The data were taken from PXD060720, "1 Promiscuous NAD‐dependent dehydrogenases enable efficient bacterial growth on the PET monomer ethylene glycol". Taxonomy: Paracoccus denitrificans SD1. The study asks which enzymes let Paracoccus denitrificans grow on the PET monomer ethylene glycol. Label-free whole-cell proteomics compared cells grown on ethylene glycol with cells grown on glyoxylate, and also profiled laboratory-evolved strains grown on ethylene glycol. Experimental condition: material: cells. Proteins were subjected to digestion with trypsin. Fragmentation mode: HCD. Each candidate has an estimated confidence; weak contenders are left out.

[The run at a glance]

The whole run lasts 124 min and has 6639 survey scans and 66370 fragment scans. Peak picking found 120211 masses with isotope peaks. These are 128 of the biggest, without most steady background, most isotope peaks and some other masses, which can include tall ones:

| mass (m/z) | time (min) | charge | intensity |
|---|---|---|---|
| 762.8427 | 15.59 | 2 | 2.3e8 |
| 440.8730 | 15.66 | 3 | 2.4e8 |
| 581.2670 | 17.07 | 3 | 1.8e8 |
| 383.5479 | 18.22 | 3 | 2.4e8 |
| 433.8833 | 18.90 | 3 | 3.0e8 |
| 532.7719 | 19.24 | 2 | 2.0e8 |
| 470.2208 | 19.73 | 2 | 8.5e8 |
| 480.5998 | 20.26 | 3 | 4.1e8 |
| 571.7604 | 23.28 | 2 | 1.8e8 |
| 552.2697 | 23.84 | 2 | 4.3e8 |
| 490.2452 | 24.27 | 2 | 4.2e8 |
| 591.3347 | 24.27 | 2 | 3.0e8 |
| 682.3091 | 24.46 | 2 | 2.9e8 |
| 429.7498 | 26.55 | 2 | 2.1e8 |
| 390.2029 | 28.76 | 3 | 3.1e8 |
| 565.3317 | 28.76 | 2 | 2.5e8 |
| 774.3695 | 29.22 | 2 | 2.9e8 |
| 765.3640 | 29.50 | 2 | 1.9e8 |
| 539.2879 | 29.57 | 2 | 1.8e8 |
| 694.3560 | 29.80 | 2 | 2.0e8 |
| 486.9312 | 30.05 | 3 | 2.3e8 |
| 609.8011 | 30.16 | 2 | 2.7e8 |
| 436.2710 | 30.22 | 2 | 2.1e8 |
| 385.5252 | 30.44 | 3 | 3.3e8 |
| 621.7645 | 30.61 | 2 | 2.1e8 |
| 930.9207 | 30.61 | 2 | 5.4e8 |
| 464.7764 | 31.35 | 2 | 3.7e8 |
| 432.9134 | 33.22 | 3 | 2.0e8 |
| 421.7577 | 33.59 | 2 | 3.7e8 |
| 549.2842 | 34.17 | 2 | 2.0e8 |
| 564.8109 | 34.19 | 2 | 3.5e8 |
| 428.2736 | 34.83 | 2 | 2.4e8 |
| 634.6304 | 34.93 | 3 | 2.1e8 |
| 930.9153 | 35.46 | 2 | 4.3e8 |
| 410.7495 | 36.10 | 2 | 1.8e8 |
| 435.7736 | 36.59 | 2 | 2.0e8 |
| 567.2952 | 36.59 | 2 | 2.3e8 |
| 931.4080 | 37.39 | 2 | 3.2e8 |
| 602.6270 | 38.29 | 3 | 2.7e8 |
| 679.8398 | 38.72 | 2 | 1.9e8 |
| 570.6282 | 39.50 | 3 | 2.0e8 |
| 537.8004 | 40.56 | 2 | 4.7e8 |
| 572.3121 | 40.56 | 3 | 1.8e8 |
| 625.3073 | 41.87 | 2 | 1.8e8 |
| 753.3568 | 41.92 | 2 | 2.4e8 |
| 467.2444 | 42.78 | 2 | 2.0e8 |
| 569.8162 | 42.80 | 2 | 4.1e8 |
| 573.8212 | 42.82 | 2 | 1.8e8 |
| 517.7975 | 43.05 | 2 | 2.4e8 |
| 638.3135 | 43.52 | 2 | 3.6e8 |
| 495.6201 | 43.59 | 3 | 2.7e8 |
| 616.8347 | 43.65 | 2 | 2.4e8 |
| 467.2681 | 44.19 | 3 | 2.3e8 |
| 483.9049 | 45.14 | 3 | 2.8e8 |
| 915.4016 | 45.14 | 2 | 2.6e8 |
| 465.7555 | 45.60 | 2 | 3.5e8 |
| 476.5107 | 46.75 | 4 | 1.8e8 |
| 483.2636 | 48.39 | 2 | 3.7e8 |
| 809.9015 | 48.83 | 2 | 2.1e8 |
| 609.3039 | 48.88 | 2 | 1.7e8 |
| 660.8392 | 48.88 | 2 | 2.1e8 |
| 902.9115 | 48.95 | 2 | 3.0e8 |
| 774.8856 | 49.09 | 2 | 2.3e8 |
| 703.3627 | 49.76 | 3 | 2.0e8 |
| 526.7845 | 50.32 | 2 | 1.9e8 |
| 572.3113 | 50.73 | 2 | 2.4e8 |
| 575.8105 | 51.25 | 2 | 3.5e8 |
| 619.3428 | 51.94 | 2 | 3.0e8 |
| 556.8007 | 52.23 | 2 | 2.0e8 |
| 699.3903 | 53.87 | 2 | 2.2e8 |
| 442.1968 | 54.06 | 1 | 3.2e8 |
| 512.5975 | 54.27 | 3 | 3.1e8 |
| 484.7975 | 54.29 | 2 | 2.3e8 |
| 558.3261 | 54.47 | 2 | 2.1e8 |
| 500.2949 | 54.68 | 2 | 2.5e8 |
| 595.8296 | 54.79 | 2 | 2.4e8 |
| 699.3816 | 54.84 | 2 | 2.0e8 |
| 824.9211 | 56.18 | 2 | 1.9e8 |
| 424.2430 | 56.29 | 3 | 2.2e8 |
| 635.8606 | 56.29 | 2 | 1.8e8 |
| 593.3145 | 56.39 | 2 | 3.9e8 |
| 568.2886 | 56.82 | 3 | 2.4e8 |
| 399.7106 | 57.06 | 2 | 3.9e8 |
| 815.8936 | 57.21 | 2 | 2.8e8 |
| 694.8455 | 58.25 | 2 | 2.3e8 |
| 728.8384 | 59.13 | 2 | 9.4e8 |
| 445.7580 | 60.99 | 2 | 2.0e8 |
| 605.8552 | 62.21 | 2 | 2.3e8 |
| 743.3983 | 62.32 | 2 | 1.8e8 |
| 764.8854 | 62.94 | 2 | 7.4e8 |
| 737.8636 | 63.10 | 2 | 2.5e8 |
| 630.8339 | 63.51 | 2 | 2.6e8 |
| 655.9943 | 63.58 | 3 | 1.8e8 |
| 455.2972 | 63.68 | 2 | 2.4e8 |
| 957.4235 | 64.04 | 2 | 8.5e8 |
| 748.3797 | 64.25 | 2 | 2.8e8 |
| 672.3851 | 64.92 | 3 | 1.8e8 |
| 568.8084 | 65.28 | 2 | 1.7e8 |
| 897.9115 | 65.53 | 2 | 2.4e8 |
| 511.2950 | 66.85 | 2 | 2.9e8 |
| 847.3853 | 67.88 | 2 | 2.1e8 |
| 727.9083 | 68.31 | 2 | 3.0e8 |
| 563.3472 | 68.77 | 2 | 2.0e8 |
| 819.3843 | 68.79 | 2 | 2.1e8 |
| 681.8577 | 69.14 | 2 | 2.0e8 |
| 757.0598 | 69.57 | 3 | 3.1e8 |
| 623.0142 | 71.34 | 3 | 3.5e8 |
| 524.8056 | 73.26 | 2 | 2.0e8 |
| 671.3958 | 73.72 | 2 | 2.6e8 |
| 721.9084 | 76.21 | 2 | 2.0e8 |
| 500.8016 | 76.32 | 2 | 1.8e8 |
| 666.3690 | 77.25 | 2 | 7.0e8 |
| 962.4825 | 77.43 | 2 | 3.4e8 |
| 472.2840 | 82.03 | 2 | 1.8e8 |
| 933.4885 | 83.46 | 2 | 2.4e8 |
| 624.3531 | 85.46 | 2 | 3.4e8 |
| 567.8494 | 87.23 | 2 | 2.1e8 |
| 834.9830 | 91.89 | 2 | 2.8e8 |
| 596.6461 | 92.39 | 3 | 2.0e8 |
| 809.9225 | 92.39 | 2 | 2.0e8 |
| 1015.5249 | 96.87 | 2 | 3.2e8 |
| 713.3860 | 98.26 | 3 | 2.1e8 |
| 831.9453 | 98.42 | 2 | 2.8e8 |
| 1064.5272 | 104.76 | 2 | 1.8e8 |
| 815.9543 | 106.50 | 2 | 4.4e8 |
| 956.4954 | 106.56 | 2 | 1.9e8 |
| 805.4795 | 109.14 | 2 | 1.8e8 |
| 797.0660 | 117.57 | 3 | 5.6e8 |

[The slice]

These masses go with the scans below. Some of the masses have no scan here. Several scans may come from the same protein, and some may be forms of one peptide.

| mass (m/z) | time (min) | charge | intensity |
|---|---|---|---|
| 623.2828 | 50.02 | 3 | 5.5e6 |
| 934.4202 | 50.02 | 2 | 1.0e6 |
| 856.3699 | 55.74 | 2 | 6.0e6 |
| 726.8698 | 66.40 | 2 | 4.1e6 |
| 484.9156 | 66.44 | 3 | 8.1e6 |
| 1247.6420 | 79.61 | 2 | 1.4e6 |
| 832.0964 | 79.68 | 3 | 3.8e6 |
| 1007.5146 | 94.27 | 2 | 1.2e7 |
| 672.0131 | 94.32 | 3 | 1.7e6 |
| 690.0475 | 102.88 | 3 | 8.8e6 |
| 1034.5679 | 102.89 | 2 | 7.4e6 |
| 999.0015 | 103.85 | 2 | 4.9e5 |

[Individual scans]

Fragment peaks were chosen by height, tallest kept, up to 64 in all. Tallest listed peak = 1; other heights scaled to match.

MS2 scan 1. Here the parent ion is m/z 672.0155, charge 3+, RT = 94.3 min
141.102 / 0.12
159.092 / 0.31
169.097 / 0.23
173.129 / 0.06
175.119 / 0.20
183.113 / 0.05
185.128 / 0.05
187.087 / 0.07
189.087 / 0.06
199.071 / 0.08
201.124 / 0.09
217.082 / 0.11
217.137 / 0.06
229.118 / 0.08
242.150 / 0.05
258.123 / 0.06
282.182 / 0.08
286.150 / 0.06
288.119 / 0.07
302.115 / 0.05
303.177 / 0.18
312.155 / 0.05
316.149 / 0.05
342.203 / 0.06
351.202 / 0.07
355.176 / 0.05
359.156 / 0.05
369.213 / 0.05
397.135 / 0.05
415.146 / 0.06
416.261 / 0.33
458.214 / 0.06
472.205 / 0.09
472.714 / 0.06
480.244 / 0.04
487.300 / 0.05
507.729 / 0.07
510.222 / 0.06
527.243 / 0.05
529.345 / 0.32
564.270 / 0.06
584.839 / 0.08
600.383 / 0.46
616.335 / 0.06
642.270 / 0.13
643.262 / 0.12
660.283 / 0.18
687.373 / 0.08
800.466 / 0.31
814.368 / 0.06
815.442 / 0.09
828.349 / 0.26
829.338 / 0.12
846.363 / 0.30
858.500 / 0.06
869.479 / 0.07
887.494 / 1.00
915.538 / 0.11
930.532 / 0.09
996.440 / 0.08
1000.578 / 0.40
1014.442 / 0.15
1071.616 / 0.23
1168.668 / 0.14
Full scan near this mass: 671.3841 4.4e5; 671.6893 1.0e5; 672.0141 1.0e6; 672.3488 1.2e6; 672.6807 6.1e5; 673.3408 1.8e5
Candidates, best first:
#1 QSESLDWPALSEAALLQR, 0.99
From: Glycine dehydrogenase (decarboxylating) (gcvP, A1B4J2)
Identified fragments: [(141.102, "PA-CO internal"), (159.092, "W immonium"), (169.097, "PA internal"), (173.129, "SL-CO internal"), (175.119, "y1"), (183.113, "SL-H2O internal"), (185.128, "AL internal"), (189.087, "SE-CO internal"), (199.071, "b2-NH3"), (201.124, "SL internal"), (217.082, "SE internal"), (229.118, "LD internal"), (242.150, "LQ internal"), (282.182, "PAL internal"), (286.150, "y2-NH3"), (288.119, "SEA internal"), (302.115, "DW internal"), (303.177, "y2"), (316.149, "SLD internal"), (355.176, "WPA internal"), (359.156, "SEAA internal"), (369.213, "PALS internal"), (415.146, "b4-NH3"), (416.261, "y3"), (527.243, "b5-H2O"), (529.345, "y4"), (584.839, "y11^2"), (600.383, "y5"), (642.270, "b6-H2O"), (643.262, "b6-NH3"), (660.283, "b6"), (800.466, "y7"), (828.349, "b7-H2O"), (829.338, "b7-NH3"), (846.363, "b7"), (869.479, "y8-H2O"), (887.494, "y8"), (996.440, "b9-H2O"), (1000.578, "y9"), (1071.616, "y10"), (1168.668, "y11")]

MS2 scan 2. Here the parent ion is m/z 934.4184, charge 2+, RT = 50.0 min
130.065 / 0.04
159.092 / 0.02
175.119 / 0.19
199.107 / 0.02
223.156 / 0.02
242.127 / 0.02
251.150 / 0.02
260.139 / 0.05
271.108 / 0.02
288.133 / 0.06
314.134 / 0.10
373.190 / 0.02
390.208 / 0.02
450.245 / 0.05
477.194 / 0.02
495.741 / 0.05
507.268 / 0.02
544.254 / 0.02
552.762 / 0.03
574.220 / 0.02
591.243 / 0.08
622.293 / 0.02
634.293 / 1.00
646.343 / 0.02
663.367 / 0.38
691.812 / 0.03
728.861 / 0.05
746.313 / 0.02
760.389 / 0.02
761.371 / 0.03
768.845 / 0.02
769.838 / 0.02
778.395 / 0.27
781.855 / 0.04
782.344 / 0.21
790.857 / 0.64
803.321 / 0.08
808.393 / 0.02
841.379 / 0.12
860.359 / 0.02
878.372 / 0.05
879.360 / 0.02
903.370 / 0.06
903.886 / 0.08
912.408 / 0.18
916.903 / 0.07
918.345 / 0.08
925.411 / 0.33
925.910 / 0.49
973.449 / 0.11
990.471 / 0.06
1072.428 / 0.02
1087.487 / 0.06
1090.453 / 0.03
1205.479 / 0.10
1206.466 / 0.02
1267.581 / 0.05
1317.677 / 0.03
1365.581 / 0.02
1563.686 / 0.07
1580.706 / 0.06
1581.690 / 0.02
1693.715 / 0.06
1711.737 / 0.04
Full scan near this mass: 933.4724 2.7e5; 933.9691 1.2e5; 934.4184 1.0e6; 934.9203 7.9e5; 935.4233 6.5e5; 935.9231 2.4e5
Candidates, best first:
#1 WTPTDYNPDDFANRR, 0.99
From: Glycine dehydrogenase (decarboxylating) (gcvP, A1B4J2)
Identified fragments: [(159.092, "W immonium"), (175.119, "y1"), (199.107, "TP internal"), (260.139, "a2"), (288.133, "b2"), (314.134, "PTD internal"), (477.194, "PTDY internal"), (495.741, "y8^2"), (544.254, "y9-NH3^2"), (552.762, "y9^2"), (591.243, "PTDYN internal"), (634.293, "y10^2"), (646.343, "y5-NH3"), (663.367, "y5"), (691.812, "y11^2"), (746.313, "b6-H2O"), (760.389, "y6-H2O"), (761.371, "y6-NH3"), (778.395, "y6"), (781.855, "y13-H2O^2"), (782.344, "y13-NH3^2"), (790.857, "y13^2"), (841.379, "y14^2"), (860.359, "b7-H2O"), (878.372, "b7"), (925.411, "p-H2O^2"), (925.910, "p-NH3^2"), (973.449, "y8-NH3"), (990.471, "y8"), (1072.428, "b9-H2O"), (1087.487, "y9-NH3"), (1090.453, "b9"), (1205.479, "b10"), (1267.581, "y10"), (1365.581, "y11-NH3"), (1563.686, "y13-NH3"), (1580.706, "y13"), (1693.715, "b14")]

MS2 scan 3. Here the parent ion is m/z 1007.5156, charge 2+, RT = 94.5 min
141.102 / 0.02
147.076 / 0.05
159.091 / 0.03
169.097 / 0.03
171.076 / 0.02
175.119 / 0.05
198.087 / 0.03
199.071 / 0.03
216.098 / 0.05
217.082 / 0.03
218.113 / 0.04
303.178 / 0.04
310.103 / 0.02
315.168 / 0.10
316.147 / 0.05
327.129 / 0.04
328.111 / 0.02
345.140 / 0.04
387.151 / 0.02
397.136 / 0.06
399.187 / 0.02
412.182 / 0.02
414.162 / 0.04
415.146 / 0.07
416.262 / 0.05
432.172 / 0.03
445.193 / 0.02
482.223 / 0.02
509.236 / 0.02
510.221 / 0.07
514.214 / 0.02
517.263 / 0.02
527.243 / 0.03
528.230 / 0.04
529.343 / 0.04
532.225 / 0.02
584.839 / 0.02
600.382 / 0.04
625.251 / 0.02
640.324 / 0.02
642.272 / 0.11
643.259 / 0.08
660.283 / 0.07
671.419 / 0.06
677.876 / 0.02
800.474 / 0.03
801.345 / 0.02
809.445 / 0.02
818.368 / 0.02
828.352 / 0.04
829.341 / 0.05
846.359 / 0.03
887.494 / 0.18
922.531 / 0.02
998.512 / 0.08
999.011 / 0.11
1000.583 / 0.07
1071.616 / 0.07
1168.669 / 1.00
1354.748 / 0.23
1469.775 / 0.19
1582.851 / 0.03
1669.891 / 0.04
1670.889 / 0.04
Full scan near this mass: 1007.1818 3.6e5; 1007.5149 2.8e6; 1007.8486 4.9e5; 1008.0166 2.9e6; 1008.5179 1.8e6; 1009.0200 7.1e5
The same neutral mass as scan 1, at another charge and at about the same time. Recurring here: that scan's y3, y4, y5, y8, y9, y10, y11 and y11^2.
Candidates, best first:
#1 QSESLDWPALSEAALLQR, 0.99
From: Glycine dehydrogenase (decarboxylating) (gcvP, A1B4J2)
Identified fragments: [(141.102, "PA-CO internal"), (159.091, "W immonium"), (169.097, "PA internal"), (175.119, "y1"), (198.087, "b2-H2O"), (199.071, "b2-NH3"), (216.098, "b2"), (217.082, "SE internal"), (303.178, "y2"), (327.129, "b3-H2O"), (328.111, "b3-NH3"), (345.140, "b3"), (414.162, "b4-H2O"), (415.146, "b4-NH3"), (416.262, "y3"), (432.172, "b4"), (445.193, "ESLD internal"), (527.243, "b5-H2O"), (528.230, "b5-NH3"), (529.343, "y4"), (584.839, "y11^2"), (600.382, "y5"), (642.272, "b6-H2O"), (643.259, "b6-NH3"), (660.283, "b6"), (671.419, "y6"), (677.876, "y12^2"), (818.368, "a7"), (828.352, "b7-H2O"), (829.341, "b7-NH3"), (846.359, "b7"), (887.494, "y8"), (998.512, "p-H2O^2"), (999.011, "p-NH3^2"), (1000.583, "y9"), (1071.616, "y10"), (1168.669, "y11"), (1354.748, "y12"), (1469.775, "y13"), (1582.851, "y14"), (1669.891, "y15"), (1670.889, "y15 M+1")]

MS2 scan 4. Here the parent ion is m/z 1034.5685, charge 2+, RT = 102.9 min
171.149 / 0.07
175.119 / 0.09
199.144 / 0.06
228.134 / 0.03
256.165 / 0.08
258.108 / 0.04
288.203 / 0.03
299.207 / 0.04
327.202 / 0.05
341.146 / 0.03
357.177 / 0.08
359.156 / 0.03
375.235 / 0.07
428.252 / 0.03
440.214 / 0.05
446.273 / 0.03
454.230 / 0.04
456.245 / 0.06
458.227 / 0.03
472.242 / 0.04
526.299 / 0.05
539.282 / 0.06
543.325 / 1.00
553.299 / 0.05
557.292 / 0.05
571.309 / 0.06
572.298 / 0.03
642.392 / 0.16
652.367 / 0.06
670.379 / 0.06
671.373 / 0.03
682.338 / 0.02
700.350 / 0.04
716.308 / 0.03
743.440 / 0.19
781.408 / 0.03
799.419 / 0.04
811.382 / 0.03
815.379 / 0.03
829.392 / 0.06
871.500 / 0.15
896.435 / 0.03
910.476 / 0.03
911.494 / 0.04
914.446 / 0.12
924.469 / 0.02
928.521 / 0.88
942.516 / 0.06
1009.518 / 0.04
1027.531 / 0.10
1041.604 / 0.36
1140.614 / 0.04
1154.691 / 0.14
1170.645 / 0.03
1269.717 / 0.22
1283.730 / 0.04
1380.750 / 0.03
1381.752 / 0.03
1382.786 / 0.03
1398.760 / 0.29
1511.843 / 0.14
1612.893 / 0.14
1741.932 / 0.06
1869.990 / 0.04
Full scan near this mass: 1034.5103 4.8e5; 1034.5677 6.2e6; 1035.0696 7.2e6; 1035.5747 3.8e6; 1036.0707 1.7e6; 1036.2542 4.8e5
Candidates, best first:
#1 VVGAETLEDLIGQTVPASIR, 0.99
From: Glycine dehydrogenase (decarboxylating) (gcvP, A1B4J2)
Identified fragments: [(171.149, "a2"), (175.119, "y1"), (199.144, "b2"), (228.134, "VGA internal"), (256.165, "b3"), (258.108, "GAE internal"), (288.203, "y2"), (299.207, "a4"), (327.202, "b4"), (357.177, "VGAE internal"), (359.156, "GAET internal"), (375.235, "y3"), (428.252, "a5"), (446.273, "y4"), (456.245, "b5"), (526.299, "y5-NH3"), (539.282, "b6-H2O"), (543.325, "y5"), (557.292, "b6"), (642.392, "y6"), (652.367, "b7-H2O"), (670.379, "b7"), (743.440, "y7"), (781.408, "b8-H2O"), (799.419, "b8"), (871.500, "y8"), (896.435, "b9-H2O"), (911.494, "y9-NH3"), (914.446, "b9"), (928.521, "y9"), (1009.518, "b10-H2O"), (1027.531, "b10"), (1041.604, "y10"), (1140.614, "b11"), (1154.691, "y11"), (1269.717, "y12"), (1380.750, "y13-H2O"), (1381.752, "y13-H2O M+1"), (1398.760, "y13"), (1511.843, "y14"), (1612.893, "y15"), (1741.932, "y16"), (1869.990, "y18")]

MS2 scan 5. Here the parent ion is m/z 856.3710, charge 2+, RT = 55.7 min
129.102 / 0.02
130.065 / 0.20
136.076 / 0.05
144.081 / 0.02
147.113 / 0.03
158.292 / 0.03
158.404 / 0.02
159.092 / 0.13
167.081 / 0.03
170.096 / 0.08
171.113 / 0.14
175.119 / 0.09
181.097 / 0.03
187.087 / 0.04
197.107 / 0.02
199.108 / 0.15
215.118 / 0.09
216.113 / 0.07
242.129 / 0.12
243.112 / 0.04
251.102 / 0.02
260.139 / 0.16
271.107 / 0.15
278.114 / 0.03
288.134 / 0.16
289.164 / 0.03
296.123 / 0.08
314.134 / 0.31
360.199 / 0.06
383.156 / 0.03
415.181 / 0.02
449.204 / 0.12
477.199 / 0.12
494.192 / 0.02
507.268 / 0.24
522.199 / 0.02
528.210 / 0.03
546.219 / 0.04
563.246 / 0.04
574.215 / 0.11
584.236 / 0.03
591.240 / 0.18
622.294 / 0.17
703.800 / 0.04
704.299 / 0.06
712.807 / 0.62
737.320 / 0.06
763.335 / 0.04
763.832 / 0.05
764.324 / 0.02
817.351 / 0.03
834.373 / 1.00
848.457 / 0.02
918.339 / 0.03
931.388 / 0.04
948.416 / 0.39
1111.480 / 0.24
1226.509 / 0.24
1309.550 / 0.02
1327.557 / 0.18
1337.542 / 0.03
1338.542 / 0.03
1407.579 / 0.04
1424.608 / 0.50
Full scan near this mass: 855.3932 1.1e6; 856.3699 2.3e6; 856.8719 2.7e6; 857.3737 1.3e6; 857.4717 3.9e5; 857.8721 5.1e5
Compared with scan 2, the neutral mass is about 156.09 Da lighter. Recurring here: that scan's b2 and y1. Shifted by that mass: scan 2's y5 to 507.268 (y4 here), y6 to 622.294 (y5 here), y8 to 834.373 (y7 here), y10 to 1111.480 (y9 here), y13 to 1424.608 (y12 here).
Candidates, best first:
#1 WTPTDYNPDDFANR, 0.99
From: Glycine dehydrogenase (decarboxylating) (gcvP, A1B4J2)
Identified fragments: [(136.076, "Y immonium"), (159.092, "W immonium"), (171.113, "TP-CO internal"), (175.119, "y1"), (181.097, "TP-H2O internal"), (199.108, "TP internal"), (260.139, "a2"), (278.114, "YN internal"), (288.134, "b2"), (289.164, "y2"), (296.123, "PTD-H2O internal"), (314.134, "PTD internal"), (360.199, "y3"), (415.181, "TPTD internal"), (477.199, "PTDY internal"), (494.192, "TDYN internal"), (507.268, "y4"), (546.219, "PDDFA internal"), (591.240, "PTDYN internal"), (622.294, "y5"), (703.800, "y12-H2O^2"), (704.299, "y12-NH3^2"), (712.807, "y12^2"), (737.320, "y6"), (763.335, "y13^2"), (763.832, "y13^2 M+1"), (764.324, "b6"), (817.351, "y7-NH3"), (834.373, "y7"), (931.388, "y8-NH3"), (948.416, "y8"), (1111.480, "y9"), (1226.509, "y10"), (1309.550, "y11-H2O"), (1327.557, "y11"), (1407.579, "y12-NH3"), (1424.608, "y12")]

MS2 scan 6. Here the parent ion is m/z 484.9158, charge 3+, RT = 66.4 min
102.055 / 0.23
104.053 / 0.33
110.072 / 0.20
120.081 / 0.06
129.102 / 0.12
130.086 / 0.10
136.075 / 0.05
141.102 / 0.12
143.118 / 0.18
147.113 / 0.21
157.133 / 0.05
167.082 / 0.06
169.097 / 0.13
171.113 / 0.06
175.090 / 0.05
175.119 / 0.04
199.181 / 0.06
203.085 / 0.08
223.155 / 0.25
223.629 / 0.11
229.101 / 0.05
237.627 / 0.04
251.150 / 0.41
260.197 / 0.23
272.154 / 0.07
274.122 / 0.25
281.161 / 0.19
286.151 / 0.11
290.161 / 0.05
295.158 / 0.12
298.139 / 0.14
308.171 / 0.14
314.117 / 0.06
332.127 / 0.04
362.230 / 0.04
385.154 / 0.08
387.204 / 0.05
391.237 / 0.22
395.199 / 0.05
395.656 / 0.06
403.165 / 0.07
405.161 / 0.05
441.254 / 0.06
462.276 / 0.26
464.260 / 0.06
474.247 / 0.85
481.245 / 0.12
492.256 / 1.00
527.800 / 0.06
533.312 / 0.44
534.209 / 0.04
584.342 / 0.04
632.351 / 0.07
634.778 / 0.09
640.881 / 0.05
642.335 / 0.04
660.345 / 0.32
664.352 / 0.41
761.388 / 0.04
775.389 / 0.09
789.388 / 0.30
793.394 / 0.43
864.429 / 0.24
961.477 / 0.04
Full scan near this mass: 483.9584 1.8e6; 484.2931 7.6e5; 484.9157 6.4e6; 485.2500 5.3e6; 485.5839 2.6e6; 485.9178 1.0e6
Candidates, best first:
#1 HIGPSPAEMAAMLK, 0.99
From: Glycine dehydrogenase (decarboxylating) (gcvP, A1B4J2)
Identified fragments: [(102.055, "E immonium"), (104.053, "M immonium"), (110.072, "H immonium"), (129.102, "y1-H2O"), (130.086, "y1-NH3"), (141.102, "PA-CO internal"), (143.118, "IG-CO internal"), (147.113, "y1"), (169.097, "PA internal"), (171.113, "IG internal"), (175.090, "MA-CO internal"), (203.085, "MA internal"), (223.155, "a2"), (237.627, "b5-H2O^2"), (251.150, "b2"), (260.197, "y2"), (274.122, "MAA internal"), (286.151, "b6-H2O^2"), (290.161, "b3-H2O"), (295.158, "b6^2"), (298.139, "PAE internal"), (308.171, "b3"), (314.117, "AEM-H2O internal"), (332.127, "AEM internal"), (387.204, "AAML internal"), (391.237, "y3"), (395.199, "b8^2"), (403.165, "AEMA internal"), (405.161, "MAAM internal"), (462.276, "y4"), (464.260, "a5"), (474.247, "b5-H2O"), (481.245, "y9^2"), (492.256, "b5"), (533.312, "y5"), (632.351, "a7"), (642.335, "b7-H2O"), (660.345, "b7"), (664.352, "y6"), (761.388, "a8"), (775.389, "y7-H2O"), (789.388, "b8"), (793.394, "y7"), (864.429, "y8"), (961.477, "y9")]

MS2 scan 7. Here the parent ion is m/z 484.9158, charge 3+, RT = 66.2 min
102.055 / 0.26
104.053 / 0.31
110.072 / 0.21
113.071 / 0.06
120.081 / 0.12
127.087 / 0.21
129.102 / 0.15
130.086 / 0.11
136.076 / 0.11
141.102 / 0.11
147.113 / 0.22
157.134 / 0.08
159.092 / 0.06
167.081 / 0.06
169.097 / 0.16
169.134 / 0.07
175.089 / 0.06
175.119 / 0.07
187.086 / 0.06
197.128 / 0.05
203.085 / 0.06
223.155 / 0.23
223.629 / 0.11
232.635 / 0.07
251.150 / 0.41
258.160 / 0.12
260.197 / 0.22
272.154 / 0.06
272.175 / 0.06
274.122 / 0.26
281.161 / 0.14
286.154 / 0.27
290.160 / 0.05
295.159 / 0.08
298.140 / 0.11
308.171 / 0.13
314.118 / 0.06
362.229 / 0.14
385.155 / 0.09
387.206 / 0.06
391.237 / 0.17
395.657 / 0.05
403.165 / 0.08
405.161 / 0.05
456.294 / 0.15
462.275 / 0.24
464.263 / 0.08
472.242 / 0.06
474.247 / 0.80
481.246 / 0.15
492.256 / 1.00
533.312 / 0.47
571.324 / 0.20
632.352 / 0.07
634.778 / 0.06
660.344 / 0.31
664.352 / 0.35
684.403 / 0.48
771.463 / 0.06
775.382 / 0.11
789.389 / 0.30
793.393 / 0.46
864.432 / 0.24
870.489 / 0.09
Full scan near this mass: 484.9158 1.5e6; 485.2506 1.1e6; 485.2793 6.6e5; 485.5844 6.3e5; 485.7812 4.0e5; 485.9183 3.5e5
The same precursor as scan 6 and at about the same time. Shared peaks include scan 6's y2, y3, y4, y5, y6, y7, y8 and y9^2.
Candidates, best first:
#1 HIGPSPAEMAAMLK, 0.99
From: Glycine dehydrogenase (decarboxylating) (gcvP, A1B4J2)
Identified fragments: [(102.055, "E immonium"), (104.053, "M immonium"), (110.072, "H immonium"), (129.102, "y1-H2O"), (130.086, "y1-NH3"), (141.102, "PA-CO internal"), (147.113, "y1"), (169.097, "PA internal"), (175.089, "MA-CO internal"), (203.085, "MA internal"), (223.155, "a2"), (251.150, "b2"), (260.197, "y2"), (274.122, "MAA internal"), (286.154, "b6-H2O^2"), (290.160, "b3-H2O"), (295.159, "b6^2"), (298.140, "PAE internal"), (308.171, "b3"), (387.206, "AAML internal"), (391.237, "y3"), (403.165, "AEMA internal"), (405.161, "MAAM internal"), (462.275, "y4"), (464.263, "a5"), (472.242, "y9-H2O^2"), (474.247, "b5-H2O"), (481.246, "y9^2"), (492.256, "b5"), (533.312, "y5"), (632.352, "a7"), (660.344, "b7"), (664.352, "y6"), (775.382, "y7-H2O"), (789.389, "b8"), (793.393, "y7"), (864.432, "y8")]

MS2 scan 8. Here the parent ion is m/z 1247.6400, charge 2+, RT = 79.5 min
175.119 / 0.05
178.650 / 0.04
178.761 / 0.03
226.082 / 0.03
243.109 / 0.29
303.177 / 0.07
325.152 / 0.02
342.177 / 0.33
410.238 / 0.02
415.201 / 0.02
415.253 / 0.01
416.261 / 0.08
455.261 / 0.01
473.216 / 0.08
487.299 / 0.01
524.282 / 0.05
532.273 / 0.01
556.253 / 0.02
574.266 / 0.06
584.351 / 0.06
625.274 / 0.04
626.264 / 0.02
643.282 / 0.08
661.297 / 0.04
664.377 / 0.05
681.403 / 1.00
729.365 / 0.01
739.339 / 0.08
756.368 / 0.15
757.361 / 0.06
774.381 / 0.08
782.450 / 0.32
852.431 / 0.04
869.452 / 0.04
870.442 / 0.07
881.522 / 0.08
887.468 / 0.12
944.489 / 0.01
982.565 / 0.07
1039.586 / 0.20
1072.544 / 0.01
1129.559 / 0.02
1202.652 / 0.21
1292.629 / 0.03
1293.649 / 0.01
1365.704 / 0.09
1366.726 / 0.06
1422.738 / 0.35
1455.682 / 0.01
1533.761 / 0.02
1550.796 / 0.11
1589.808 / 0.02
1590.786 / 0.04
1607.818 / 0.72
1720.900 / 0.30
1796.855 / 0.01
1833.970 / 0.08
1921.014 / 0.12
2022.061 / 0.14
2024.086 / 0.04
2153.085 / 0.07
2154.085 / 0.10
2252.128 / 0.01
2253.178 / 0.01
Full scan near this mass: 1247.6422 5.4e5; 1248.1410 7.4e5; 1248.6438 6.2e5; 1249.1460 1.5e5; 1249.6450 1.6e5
Candidates, best first:
#1 NQVMTSLIGQGYYGTVTPPAIQR, 0.99
From: Glycine dehydrogenase (decarboxylating) (gcvP, A1B4J2)
Identified fragments: [(175.119, "y1"), (226.082, "b2-NH3"), (243.109, "b2"), (303.177, "y2"), (325.152, "b3-NH3"), (342.177, "b3"), (410.238, "PAIQ internal"), (415.253, "TSLI internal"), (416.261, "y3"), (473.216, "b4"), (487.299, "y4"), (556.253, "b5-H2O"), (574.266, "b5"), (584.351, "y5"), (643.282, "b6-H2O"), (661.297, "b6"), (664.377, "y6-NH3"), (681.403, "y6"), (756.368, "b7-H2O"), (757.361, "b7-NH3"), (774.381, "b7"), (782.450, "y7"), (869.452, "b8-H2O"), (870.442, "b8-NH3"), (881.522, "y8"), (887.468, "b8"), (944.489, "b9"), (982.565, "y9"), (1039.586, "y10"), (1072.544, "b10"), (1129.559, "b11"), (1202.652, "y11"), (1292.629, "b12"), (1365.704, "y12"), (1422.738, "y13"), (1455.682, "b13"), (1533.761, "y14-NH3"), (1550.796, "y14"), (1589.808, "y15-H2O"), (1590.786, "y15-NH3"), (1607.818, "y15"), (1720.900, "y16"), (1796.855, "b17-NH3"), (1833.970, "y17"), (1921.014, "y18"), (2022.061, "y19")]

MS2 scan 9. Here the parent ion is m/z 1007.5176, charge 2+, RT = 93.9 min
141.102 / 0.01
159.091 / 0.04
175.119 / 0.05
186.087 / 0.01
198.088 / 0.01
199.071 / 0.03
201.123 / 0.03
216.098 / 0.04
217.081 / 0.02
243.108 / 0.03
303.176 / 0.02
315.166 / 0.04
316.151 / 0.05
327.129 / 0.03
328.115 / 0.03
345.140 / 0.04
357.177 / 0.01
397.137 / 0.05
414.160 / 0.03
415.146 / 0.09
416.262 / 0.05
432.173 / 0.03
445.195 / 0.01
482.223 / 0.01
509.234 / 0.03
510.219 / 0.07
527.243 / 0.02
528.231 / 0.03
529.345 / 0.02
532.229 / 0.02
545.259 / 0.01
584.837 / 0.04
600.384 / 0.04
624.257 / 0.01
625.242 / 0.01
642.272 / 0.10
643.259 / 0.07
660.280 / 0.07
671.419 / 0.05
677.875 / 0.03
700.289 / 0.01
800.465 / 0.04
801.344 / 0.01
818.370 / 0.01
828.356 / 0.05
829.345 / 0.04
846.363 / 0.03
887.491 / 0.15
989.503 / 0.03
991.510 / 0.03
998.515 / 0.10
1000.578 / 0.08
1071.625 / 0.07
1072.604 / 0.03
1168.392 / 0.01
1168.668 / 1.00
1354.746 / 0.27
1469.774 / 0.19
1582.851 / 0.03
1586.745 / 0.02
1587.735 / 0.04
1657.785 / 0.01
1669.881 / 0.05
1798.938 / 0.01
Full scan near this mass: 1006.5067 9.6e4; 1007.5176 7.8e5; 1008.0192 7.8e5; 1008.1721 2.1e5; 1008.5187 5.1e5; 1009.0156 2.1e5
Same precursor as scan 3. The peaks in common include that scan's y10, y11, y11^2, y12, y12^2, y13, y14 and y15.
Candidates, best first:
#1 QSESLDWPALSEAALLQR, 0.99
From: Glycine dehydrogenase (decarboxylating) (gcvP, A1B4J2)
Identified fragments: [(159.091, "W immonium"), (175.119, "y1"), (198.088, "b2-H2O"), (199.071, "b2-NH3"), (201.123, "SL internal"), (216.098, "b2"), (217.081, "SE internal"), (303.176, "y2"), (316.151, "SLD internal"), (327.129, "b3-H2O"), (328.115, "b3-NH3"), (345.140, "b3"), (414.160, "b4-H2O"), (415.146, "b4-NH3"), (416.262, "y3"), (432.173, "b4"), (445.195, "ESLD internal"), (527.243, "b5-H2O"), (528.231, "b5-NH3"), (529.345, "y4"), (545.259, "b5"), (584.837, "y11^2"), (600.384, "y5"), (642.272, "b6-H2O"), (643.259, "b6-NH3"), (660.280, "b6"), (671.419, "y6"), (677.875, "y12^2"), (800.465, "y7"), (818.370, "a7"), (828.356, "b7-H2O"), (829.345, "b7-NH3"), (846.363, "b7"), (887.491, "y8"), (998.515, "p-H2O^2"), (1000.578, "y9"), (1071.625, "y10"), (1168.668, "y11"), (1354.746, "y12"), (1469.774, "y13"), (1582.851, "y14"), (1669.881, "y15"), (1798.938, "y16")]

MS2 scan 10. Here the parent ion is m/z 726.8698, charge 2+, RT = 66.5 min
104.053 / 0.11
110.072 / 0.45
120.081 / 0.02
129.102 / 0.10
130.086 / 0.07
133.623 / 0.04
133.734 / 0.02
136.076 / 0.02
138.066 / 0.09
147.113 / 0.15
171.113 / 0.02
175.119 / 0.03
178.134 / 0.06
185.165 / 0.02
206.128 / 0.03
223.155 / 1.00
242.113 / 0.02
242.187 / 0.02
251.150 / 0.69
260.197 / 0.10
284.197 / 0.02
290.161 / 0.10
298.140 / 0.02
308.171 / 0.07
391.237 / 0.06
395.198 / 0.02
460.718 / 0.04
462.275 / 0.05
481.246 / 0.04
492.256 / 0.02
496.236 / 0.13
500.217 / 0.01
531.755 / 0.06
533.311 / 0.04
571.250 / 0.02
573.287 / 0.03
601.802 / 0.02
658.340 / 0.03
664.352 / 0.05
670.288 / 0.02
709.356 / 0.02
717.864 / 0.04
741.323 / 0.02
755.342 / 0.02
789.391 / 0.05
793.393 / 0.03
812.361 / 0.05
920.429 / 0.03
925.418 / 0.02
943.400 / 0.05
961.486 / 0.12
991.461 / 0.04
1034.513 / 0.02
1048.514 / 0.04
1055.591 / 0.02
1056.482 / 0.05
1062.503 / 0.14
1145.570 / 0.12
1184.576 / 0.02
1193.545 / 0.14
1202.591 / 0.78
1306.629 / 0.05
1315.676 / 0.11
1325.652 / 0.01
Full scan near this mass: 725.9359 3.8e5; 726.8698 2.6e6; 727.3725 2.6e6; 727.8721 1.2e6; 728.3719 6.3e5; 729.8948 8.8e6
Same neutral mass as scan 6, at another charge and at about the same time. Shared peaks include scan 6's y2, y3, y4, y5, y6, y7, y9 and y9^2.
Candidates, best first:
#1 HIGPSPAEMAAMLK, 0.99
From: Glycine dehydrogenase (decarboxylating) (gcvP, A1B4J2)
Identified fragments: [(104.053, "M immonium"), (110.072, "H immonium"), (129.102, "y1-H2O"), (130.086, "y1-NH3"), (147.113, "y1"), (171.113, "IG internal"), (223.155, "a2"), (242.113, "GPS internal"), (242.187, "y2-H2O"), (251.150, "b2"), (260.197, "y2"), (290.161, "b3-H2O"), (298.140, "PAE internal"), (308.171, "b3"), (391.237, "y3"), (395.198, "b8^2"), (460.718, "b9^2"), (462.275, "y4"), (481.246, "y9^2"), (492.256, "b5"), (496.236, "b10^2"), (500.217, "PAEMA internal"), (531.755, "b11^2"), (533.311, "y5"), (571.250, "PAEMAA internal"), (573.287, "y11^2"), (601.802, "y12^2"), (658.340, "y13^2"), (664.352, "y6"), (717.864, "p-H2O^2"), (789.391, "b8"), (793.393, "y7"), (920.429, "b9"), (961.486, "y9"), (991.461, "b10"), (1034.513, "a11"), (1048.514, "y10"), (1062.503, "b11"), (1145.570, "y11"), (1184.576, "y12-H2O"), (1193.545, "b12"), (1202.591, "y12"), (1306.629, "b13"), (1315.676, "y13")]

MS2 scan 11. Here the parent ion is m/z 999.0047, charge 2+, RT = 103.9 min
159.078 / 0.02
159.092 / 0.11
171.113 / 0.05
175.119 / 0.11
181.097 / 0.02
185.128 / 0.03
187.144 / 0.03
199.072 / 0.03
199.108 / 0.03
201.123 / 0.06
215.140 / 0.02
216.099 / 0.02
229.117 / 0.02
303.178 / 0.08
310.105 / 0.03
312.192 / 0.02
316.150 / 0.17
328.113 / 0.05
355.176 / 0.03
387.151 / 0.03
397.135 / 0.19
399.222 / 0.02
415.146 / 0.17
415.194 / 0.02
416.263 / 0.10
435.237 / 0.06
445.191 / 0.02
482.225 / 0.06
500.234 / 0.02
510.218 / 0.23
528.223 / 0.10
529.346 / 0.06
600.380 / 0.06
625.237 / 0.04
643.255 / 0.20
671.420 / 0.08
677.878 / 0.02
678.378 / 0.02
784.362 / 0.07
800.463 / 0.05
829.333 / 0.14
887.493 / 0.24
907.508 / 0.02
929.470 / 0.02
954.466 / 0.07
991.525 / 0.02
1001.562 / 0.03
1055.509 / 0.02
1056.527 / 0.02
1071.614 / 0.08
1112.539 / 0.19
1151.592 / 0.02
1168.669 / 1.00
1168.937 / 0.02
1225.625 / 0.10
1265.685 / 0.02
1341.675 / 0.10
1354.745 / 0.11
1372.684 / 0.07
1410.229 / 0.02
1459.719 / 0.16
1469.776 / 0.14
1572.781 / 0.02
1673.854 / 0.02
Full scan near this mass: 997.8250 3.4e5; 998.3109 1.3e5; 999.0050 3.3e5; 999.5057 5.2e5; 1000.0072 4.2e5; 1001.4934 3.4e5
Compared with scan 3, the neutral mass is about 17.02 Da lighter. Shared peaks include that scan's y5, y6, y8, y10, y11, y12, y12^2 and y13. Moved by the same mass: scan 3's b2 to 199.072, b3 to 328.113, b4 to 415.146, b6 to 643.255, b7 to 829.333.
Candidates, best first:
#1 (pyro)-QSESLDWPALSEAALLQR, 0.99
From: Glycine dehydrogenase (decarboxylating) (gcvP, A1B4J2)
Identified fragments: [(159.092, "W immonium"), (175.119, "y1"), (185.128, "AL internal"), (199.072, "b2"), (201.123, "SL internal"), (229.117, "LD internal"), (303.178, "y2"), (310.105, "b3-H2O"), (316.150, "SLD internal"), (328.113, "b3"), (355.176, "WPA internal"), (387.151, "a4"), (397.135, "b4-H2O"), (415.146, "b4"), (415.194, "LDW internal"), (416.263, "y3"), (445.191, "ESLD internal"), (510.218, "b5-H2O"), (529.346, "y4"), (600.380, "y5"), (643.255, "b6"), (671.420, "y6"), (677.878, "y12^2"), (678.378, "y12^2 M+1"), (800.463, "y7"), (829.333, "b7"), (887.493, "y8"), (1071.614, "y10"), (1168.669, "y11"), (1354.745, "y12"), (1469.776, "y13")]
Likely interfering peptide: AGVPTISFLGTGIFSDYPR (2+, m/z 999.52): y3 435.237, y6 784.362, y8 954.466, y9 1055.509, y10 1112.539, y11 1225.625, y12 1372.684, y13 1459.719, y15 1673.854

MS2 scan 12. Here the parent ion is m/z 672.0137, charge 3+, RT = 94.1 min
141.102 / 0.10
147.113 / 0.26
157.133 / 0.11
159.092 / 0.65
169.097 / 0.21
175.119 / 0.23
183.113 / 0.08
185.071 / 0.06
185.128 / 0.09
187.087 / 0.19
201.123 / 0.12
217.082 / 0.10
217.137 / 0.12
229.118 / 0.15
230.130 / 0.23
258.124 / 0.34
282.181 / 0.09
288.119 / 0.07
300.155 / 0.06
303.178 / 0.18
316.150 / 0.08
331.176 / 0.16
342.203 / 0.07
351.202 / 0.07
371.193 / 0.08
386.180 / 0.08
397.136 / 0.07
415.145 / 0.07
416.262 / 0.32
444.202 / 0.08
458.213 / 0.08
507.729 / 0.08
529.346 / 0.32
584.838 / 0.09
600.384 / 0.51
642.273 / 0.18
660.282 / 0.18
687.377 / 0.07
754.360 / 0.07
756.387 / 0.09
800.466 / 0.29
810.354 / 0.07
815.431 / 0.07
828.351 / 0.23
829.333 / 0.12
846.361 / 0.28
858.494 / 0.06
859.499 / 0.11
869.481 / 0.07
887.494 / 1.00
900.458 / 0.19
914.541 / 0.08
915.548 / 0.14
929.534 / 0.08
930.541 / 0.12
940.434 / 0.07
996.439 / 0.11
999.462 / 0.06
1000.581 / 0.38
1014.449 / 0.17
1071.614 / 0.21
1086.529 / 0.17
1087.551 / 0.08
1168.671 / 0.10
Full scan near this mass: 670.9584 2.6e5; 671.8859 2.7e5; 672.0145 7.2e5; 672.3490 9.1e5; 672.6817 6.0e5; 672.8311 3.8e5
Same neutral mass as scan 9, at another charge and at about the same time. Recurring here: scan 9's y4, y5, y7, y8, y9, y10, y11 and y11^2.
Candidates, best first:
#1 QSESLDWPALSEAALLQR, 0.99
From: Glycine dehydrogenase (decarboxylating) (gcvP, A1B4J2)
Identified fragments: [(141.102, "PA-CO internal"), (157.133, "AL-CO internal"), (159.092, "W immonium"), (169.097, "PA internal"), (175.119, "y1"), (183.113, "SL-H2O internal"), (185.128, "AL internal"), (201.123, "SL internal"), (217.082, "SE internal"), (229.118, "LD internal"), (282.181, "PAL internal"), (288.119, "SEA internal"), (303.178, "y2"), (316.150, "SLD internal"), (415.145, "b4-NH3"), (416.262, "y3"), (529.346, "y4"), (584.838, "y11^2"), (600.384, "y5"), (642.273, "b6-H2O"), (660.282, "b6"), (800.466, "y7"), (828.351, "b7-H2O"), (829.333, "b7-NH3"), (846.361, "b7"), (869.481, "y8-H2O"), (887.494, "y8"), (996.439, "b9-H2O"), (1000.581, "y9"), (1014.449, "b9"), (1071.614, "y10"), (1168.671, "y11")]

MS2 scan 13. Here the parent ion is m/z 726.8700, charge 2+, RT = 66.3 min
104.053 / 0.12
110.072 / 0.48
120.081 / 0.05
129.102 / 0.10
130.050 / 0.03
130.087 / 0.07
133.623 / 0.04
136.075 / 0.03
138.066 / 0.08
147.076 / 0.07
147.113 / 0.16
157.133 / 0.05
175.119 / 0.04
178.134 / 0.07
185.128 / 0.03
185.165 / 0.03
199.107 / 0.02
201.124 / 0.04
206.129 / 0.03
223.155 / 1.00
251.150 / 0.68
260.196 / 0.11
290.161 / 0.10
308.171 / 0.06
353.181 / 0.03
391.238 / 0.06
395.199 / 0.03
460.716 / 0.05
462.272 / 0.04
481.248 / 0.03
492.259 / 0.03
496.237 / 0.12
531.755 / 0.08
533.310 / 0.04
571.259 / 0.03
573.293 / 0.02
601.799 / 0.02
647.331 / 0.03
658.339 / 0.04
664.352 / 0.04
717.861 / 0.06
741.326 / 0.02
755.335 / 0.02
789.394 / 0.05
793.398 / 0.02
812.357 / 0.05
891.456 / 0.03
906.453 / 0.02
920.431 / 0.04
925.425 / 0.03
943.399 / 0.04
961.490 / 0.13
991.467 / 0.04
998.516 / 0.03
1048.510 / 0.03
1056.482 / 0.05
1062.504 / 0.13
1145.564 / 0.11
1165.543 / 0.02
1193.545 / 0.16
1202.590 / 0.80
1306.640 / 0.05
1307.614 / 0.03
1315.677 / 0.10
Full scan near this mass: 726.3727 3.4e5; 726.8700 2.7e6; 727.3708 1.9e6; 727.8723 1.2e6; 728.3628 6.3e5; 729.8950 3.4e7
Same neutral mass as scan 6, at another charge and at about the same time. Shared peaks include scan 6's y2, y3, y4, y5, y6, y7, y9 and y9^2.
Candidates, best first:
#1 HIGPSPAEMAAMLK, 0.99
From: Glycine dehydrogenase (decarboxylating) (gcvP, A1B4J2)
Identified fragments: [(104.053, "M immonium"), (110.072, "H immonium"), (129.102, "y1-H2O"), (130.087, "y1-NH3"), (147.113, "y1"), (223.155, "a2"), (251.150, "b2"), (260.196, "y2"), (290.161, "b3-H2O"), (308.171, "b3"), (353.181, "PSPA internal"), (391.238, "y3"), (395.199, "b8^2"), (460.716, "b9^2"), (462.272, "y4"), (481.248, "y9^2"), (492.259, "b5"), (496.237, "b10^2"), (531.755, "b11^2"), (533.310, "y5"), (571.259, "PAEMAA internal"), (573.293, "y11^2"), (601.799, "y12^2"), (647.331, "y6-NH3"), (658.339, "y13^2"), (664.352, "y6"), (717.861, "p-H2O^2"), (789.394, "b8"), (793.398, "y7"), (920.431, "b9"), (961.490, "y9"), (991.467, "b10"), (1048.510, "y10"), (1062.504, "b11"), (1145.564, "y11"), (1165.543, "a12"), (1193.545, "b12"), (1202.590, "y12"), (1306.640, "b13"), (1315.677, "y13")]

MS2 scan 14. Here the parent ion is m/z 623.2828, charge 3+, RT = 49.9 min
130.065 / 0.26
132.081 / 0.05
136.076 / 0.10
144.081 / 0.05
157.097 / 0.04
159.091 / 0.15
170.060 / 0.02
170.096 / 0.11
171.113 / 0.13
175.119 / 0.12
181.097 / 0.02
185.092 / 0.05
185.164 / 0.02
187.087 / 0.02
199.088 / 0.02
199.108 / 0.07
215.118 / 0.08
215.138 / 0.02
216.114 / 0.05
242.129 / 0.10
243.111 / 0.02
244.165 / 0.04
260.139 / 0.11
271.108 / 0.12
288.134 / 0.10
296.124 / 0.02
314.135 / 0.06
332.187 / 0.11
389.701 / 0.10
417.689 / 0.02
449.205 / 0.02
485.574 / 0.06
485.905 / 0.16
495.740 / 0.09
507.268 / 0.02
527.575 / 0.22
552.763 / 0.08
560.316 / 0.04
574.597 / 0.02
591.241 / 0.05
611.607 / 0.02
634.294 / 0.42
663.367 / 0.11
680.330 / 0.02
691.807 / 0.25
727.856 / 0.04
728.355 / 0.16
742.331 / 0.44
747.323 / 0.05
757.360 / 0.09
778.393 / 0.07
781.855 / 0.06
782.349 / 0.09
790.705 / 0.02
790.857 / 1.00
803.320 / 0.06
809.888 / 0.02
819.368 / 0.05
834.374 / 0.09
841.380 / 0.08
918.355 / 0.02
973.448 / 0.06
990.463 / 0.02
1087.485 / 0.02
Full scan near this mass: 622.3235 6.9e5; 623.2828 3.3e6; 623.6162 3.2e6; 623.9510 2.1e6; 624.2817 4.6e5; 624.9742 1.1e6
The same neutral mass as scan 2, at another charge and at about the same time. Shared peaks include that scan's y5, y6, y8^2, y9^2, y10^2, y11^2, y13^2 and y14^2.
Candidates, best first:
#1 WTPTDYNPDDFANRR, 0.99
From: Glycine dehydrogenase (decarboxylating) (gcvP, A1B4J2)
Identified fragments: [(136.076, "Y immonium"), (159.091, "W immonium"), (171.113, "TP-CO internal"), (175.119, "y1"), (181.097, "TP-H2O internal"), (199.108, "TP internal"), (260.139, "a2"), (288.134, "b2"), (296.124, "PTD-H2O internal"), (314.135, "PTD internal"), (332.187, "y5^2"), (389.701, "y6^2"), (495.740, "y8^2"), (527.575, "y13^3"), (552.763, "y9^2"), (591.241, "PTDYN internal"), (634.294, "y10^2"), (663.367, "y5"), (691.807, "y11^2"), (742.331, "y12^2"), (778.393, "y6"), (781.855, "y13-H2O^2"), (782.349, "y13-NH3^2"), (790.857, "y13^2"), (841.380, "y14^2"), (973.448, "y8-NH3"), (1087.485, "y9-NH3")]

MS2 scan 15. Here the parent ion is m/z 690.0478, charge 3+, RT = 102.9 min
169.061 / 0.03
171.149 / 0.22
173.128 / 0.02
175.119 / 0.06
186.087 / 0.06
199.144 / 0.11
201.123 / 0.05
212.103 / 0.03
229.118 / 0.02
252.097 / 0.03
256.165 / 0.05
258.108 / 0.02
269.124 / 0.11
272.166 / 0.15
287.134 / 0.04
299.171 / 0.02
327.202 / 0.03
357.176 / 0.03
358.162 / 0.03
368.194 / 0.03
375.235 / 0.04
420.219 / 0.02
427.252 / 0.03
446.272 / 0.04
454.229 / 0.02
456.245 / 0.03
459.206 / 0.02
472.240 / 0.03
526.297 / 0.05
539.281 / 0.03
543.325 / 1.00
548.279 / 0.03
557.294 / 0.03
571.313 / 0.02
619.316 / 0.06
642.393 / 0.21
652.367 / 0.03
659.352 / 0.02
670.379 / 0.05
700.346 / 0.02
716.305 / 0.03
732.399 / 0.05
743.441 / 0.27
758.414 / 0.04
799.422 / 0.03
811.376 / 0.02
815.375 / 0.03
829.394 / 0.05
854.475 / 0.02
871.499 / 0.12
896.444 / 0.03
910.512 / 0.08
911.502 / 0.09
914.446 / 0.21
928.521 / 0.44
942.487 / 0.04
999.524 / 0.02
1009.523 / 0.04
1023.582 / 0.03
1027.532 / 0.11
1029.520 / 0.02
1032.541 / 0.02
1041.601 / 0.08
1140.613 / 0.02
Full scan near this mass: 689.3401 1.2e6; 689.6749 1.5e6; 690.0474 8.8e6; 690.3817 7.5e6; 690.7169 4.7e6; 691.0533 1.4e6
The same neutral mass as scan 4, in a different charge state and at about the same time. Recurring here: scan 4's y3, y4, y5, y6, y7, y8, y9 and y10.
Candidates, best first:
#1 VVGAETLEDLIGQTVPASIR, 0.99
From: Glycine dehydrogenase (decarboxylating) (gcvP, A1B4J2)
Identified fragments: [(171.149, "a2"), (173.128, "TV-CO internal"), (175.119, "y1"), (186.087, "GQ internal"), (199.144, "b2"), (201.123, "TV internal"), (229.118, "DL internal"), (256.165, "b3"), (258.108, "GAE internal"), (269.124, "GQT-H2O internal"), (272.166, "y5^2"), (287.134, "GQT internal"), (299.171, "IGQ internal"), (327.202, "b4"), (357.176, "VGAE internal"), (358.162, "LED internal"), (375.235, "y3"), (427.252, "y8-H2O^2"), (446.272, "y4"), (456.245, "b5"), (459.206, "TLED internal"), (526.297, "y5-NH3"), (539.281, "b6-H2O"), (543.325, "y5"), (557.294, "b6"), (642.393, "y6"), (652.367, "b7-H2O"), (670.379, "b7"), (743.441, "y7"), (799.422, "b8"), (854.475, "y8-NH3"), (871.499, "y8"), (896.444, "b9-H2O"), (910.512, "y9-H2O"), (911.502, "y9-NH3"), (914.446, "b9"), (928.521, "y9"), (1009.523, "b10-H2O"), (1027.532, "b10"), (1041.601, "y10"), (1140.613, "b11")]

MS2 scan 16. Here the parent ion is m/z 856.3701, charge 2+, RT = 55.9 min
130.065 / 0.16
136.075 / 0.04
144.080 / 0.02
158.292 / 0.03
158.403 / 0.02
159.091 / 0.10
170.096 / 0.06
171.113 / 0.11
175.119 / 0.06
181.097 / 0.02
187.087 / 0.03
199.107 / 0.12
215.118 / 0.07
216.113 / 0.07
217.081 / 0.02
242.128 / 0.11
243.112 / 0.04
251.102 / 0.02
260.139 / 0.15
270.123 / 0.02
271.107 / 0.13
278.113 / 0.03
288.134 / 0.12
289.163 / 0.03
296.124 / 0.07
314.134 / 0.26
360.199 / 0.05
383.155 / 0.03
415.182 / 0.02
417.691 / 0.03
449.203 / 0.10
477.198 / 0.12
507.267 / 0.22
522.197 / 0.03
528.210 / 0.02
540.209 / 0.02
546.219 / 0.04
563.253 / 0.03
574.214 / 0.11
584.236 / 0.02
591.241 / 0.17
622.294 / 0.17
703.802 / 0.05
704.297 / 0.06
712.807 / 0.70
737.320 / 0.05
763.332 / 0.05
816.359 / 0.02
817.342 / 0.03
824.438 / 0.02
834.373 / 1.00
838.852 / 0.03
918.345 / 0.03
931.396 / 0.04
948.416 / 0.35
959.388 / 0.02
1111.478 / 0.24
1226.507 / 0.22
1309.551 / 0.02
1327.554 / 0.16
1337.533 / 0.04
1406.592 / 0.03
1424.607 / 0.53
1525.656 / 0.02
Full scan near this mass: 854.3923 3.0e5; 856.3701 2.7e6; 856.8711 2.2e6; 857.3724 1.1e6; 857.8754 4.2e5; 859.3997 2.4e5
The same precursor as scan 5 and at about the same time. Recurring here: scan 5's y7, y8, y9, y10, y11, y12, y12^2 and y13^2.
Candidates, best first:
#1 WTPTDYNPDDFANR, 0.99
From: Glycine dehydrogenase (decarboxylating) (gcvP, A1B4J2)
Identified fragments: [(136.075, "Y immonium"), (159.091, "W immonium"), (171.113, "TP-CO internal"), (175.119, "y1"), (181.097, "TP-H2O internal"), (199.107, "TP internal"), (217.081, "TD internal"), (260.139, "a2"), (270.123, "b2-H2O"), (278.113, "YN internal"), (288.134, "b2"), (289.163, "y2"), (296.124, "PTD-H2O internal"), (314.134, "PTD internal"), (360.199, "y3"), (415.182, "TPTD internal"), (417.691, "y7^2"), (477.198, "PTDY internal"), (507.267, "y4"), (546.219, "PDDFA internal"), (591.241, "PTDYN internal"), (622.294, "y5"), (703.802, "y12-H2O^2"), (704.297, "y12-NH3^2"), (712.807, "y12^2"), (737.320, "y6"), (763.332, "y13^2"), (816.359, "y7-H2O"), (817.342, "y7-NH3"), (834.373, "y7"), (931.396, "y8-NH3"), (948.416, "y8"), (1111.478, "y9"), (1226.507, "y10"), (1309.551, "y11-H2O"), (1327.554, "y11"), (1406.592, "y12-H2O"), (1424.607, "y12"), (1525.656, "y13")]

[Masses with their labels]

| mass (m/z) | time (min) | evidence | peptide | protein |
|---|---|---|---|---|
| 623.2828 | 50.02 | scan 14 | WTPTDYNPDDFANRR | gcvP |
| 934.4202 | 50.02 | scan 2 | WTPTDYNPDDFANRR | gcvP |
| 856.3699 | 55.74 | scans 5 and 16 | WTPTDYNPDDFANR | gcvP |
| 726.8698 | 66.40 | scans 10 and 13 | HIGPSPAEMAAMLK | gcvP |
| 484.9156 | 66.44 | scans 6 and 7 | HIGPSPAEMAAMLK | gcvP |
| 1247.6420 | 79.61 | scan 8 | NQVMTSLIGQGYYGTVTPPAIQR | gcvP |
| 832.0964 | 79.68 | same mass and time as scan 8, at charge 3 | NQVMTSLIGQGYYGTVTPPAIQR | gcvP |
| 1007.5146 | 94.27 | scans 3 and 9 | QSESLDWPALSEAALLQR | gcvP |
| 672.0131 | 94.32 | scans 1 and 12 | QSESLDWPALSEAALLQR | gcvP |
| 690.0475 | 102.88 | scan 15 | VVGAETLEDLIGQTVPASIR | gcvP |
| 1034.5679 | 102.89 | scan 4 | VVGAETLEDLIGQTVPASIR | gcvP |
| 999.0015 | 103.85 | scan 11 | (pyro)-QSESLDWPALSEAALLQR | gcvP |

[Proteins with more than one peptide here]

- Scans 1, 2, 3, 4, 5, 6, 7, 8, 9, 10, 11, 12, 13, 14, 15 and 16: 6 peptides of Glycine dehydrogenase (decarboxylating) (gcvP, A1B4J2). These scans cover residues 4-70 and 78-100 of its 942 residues.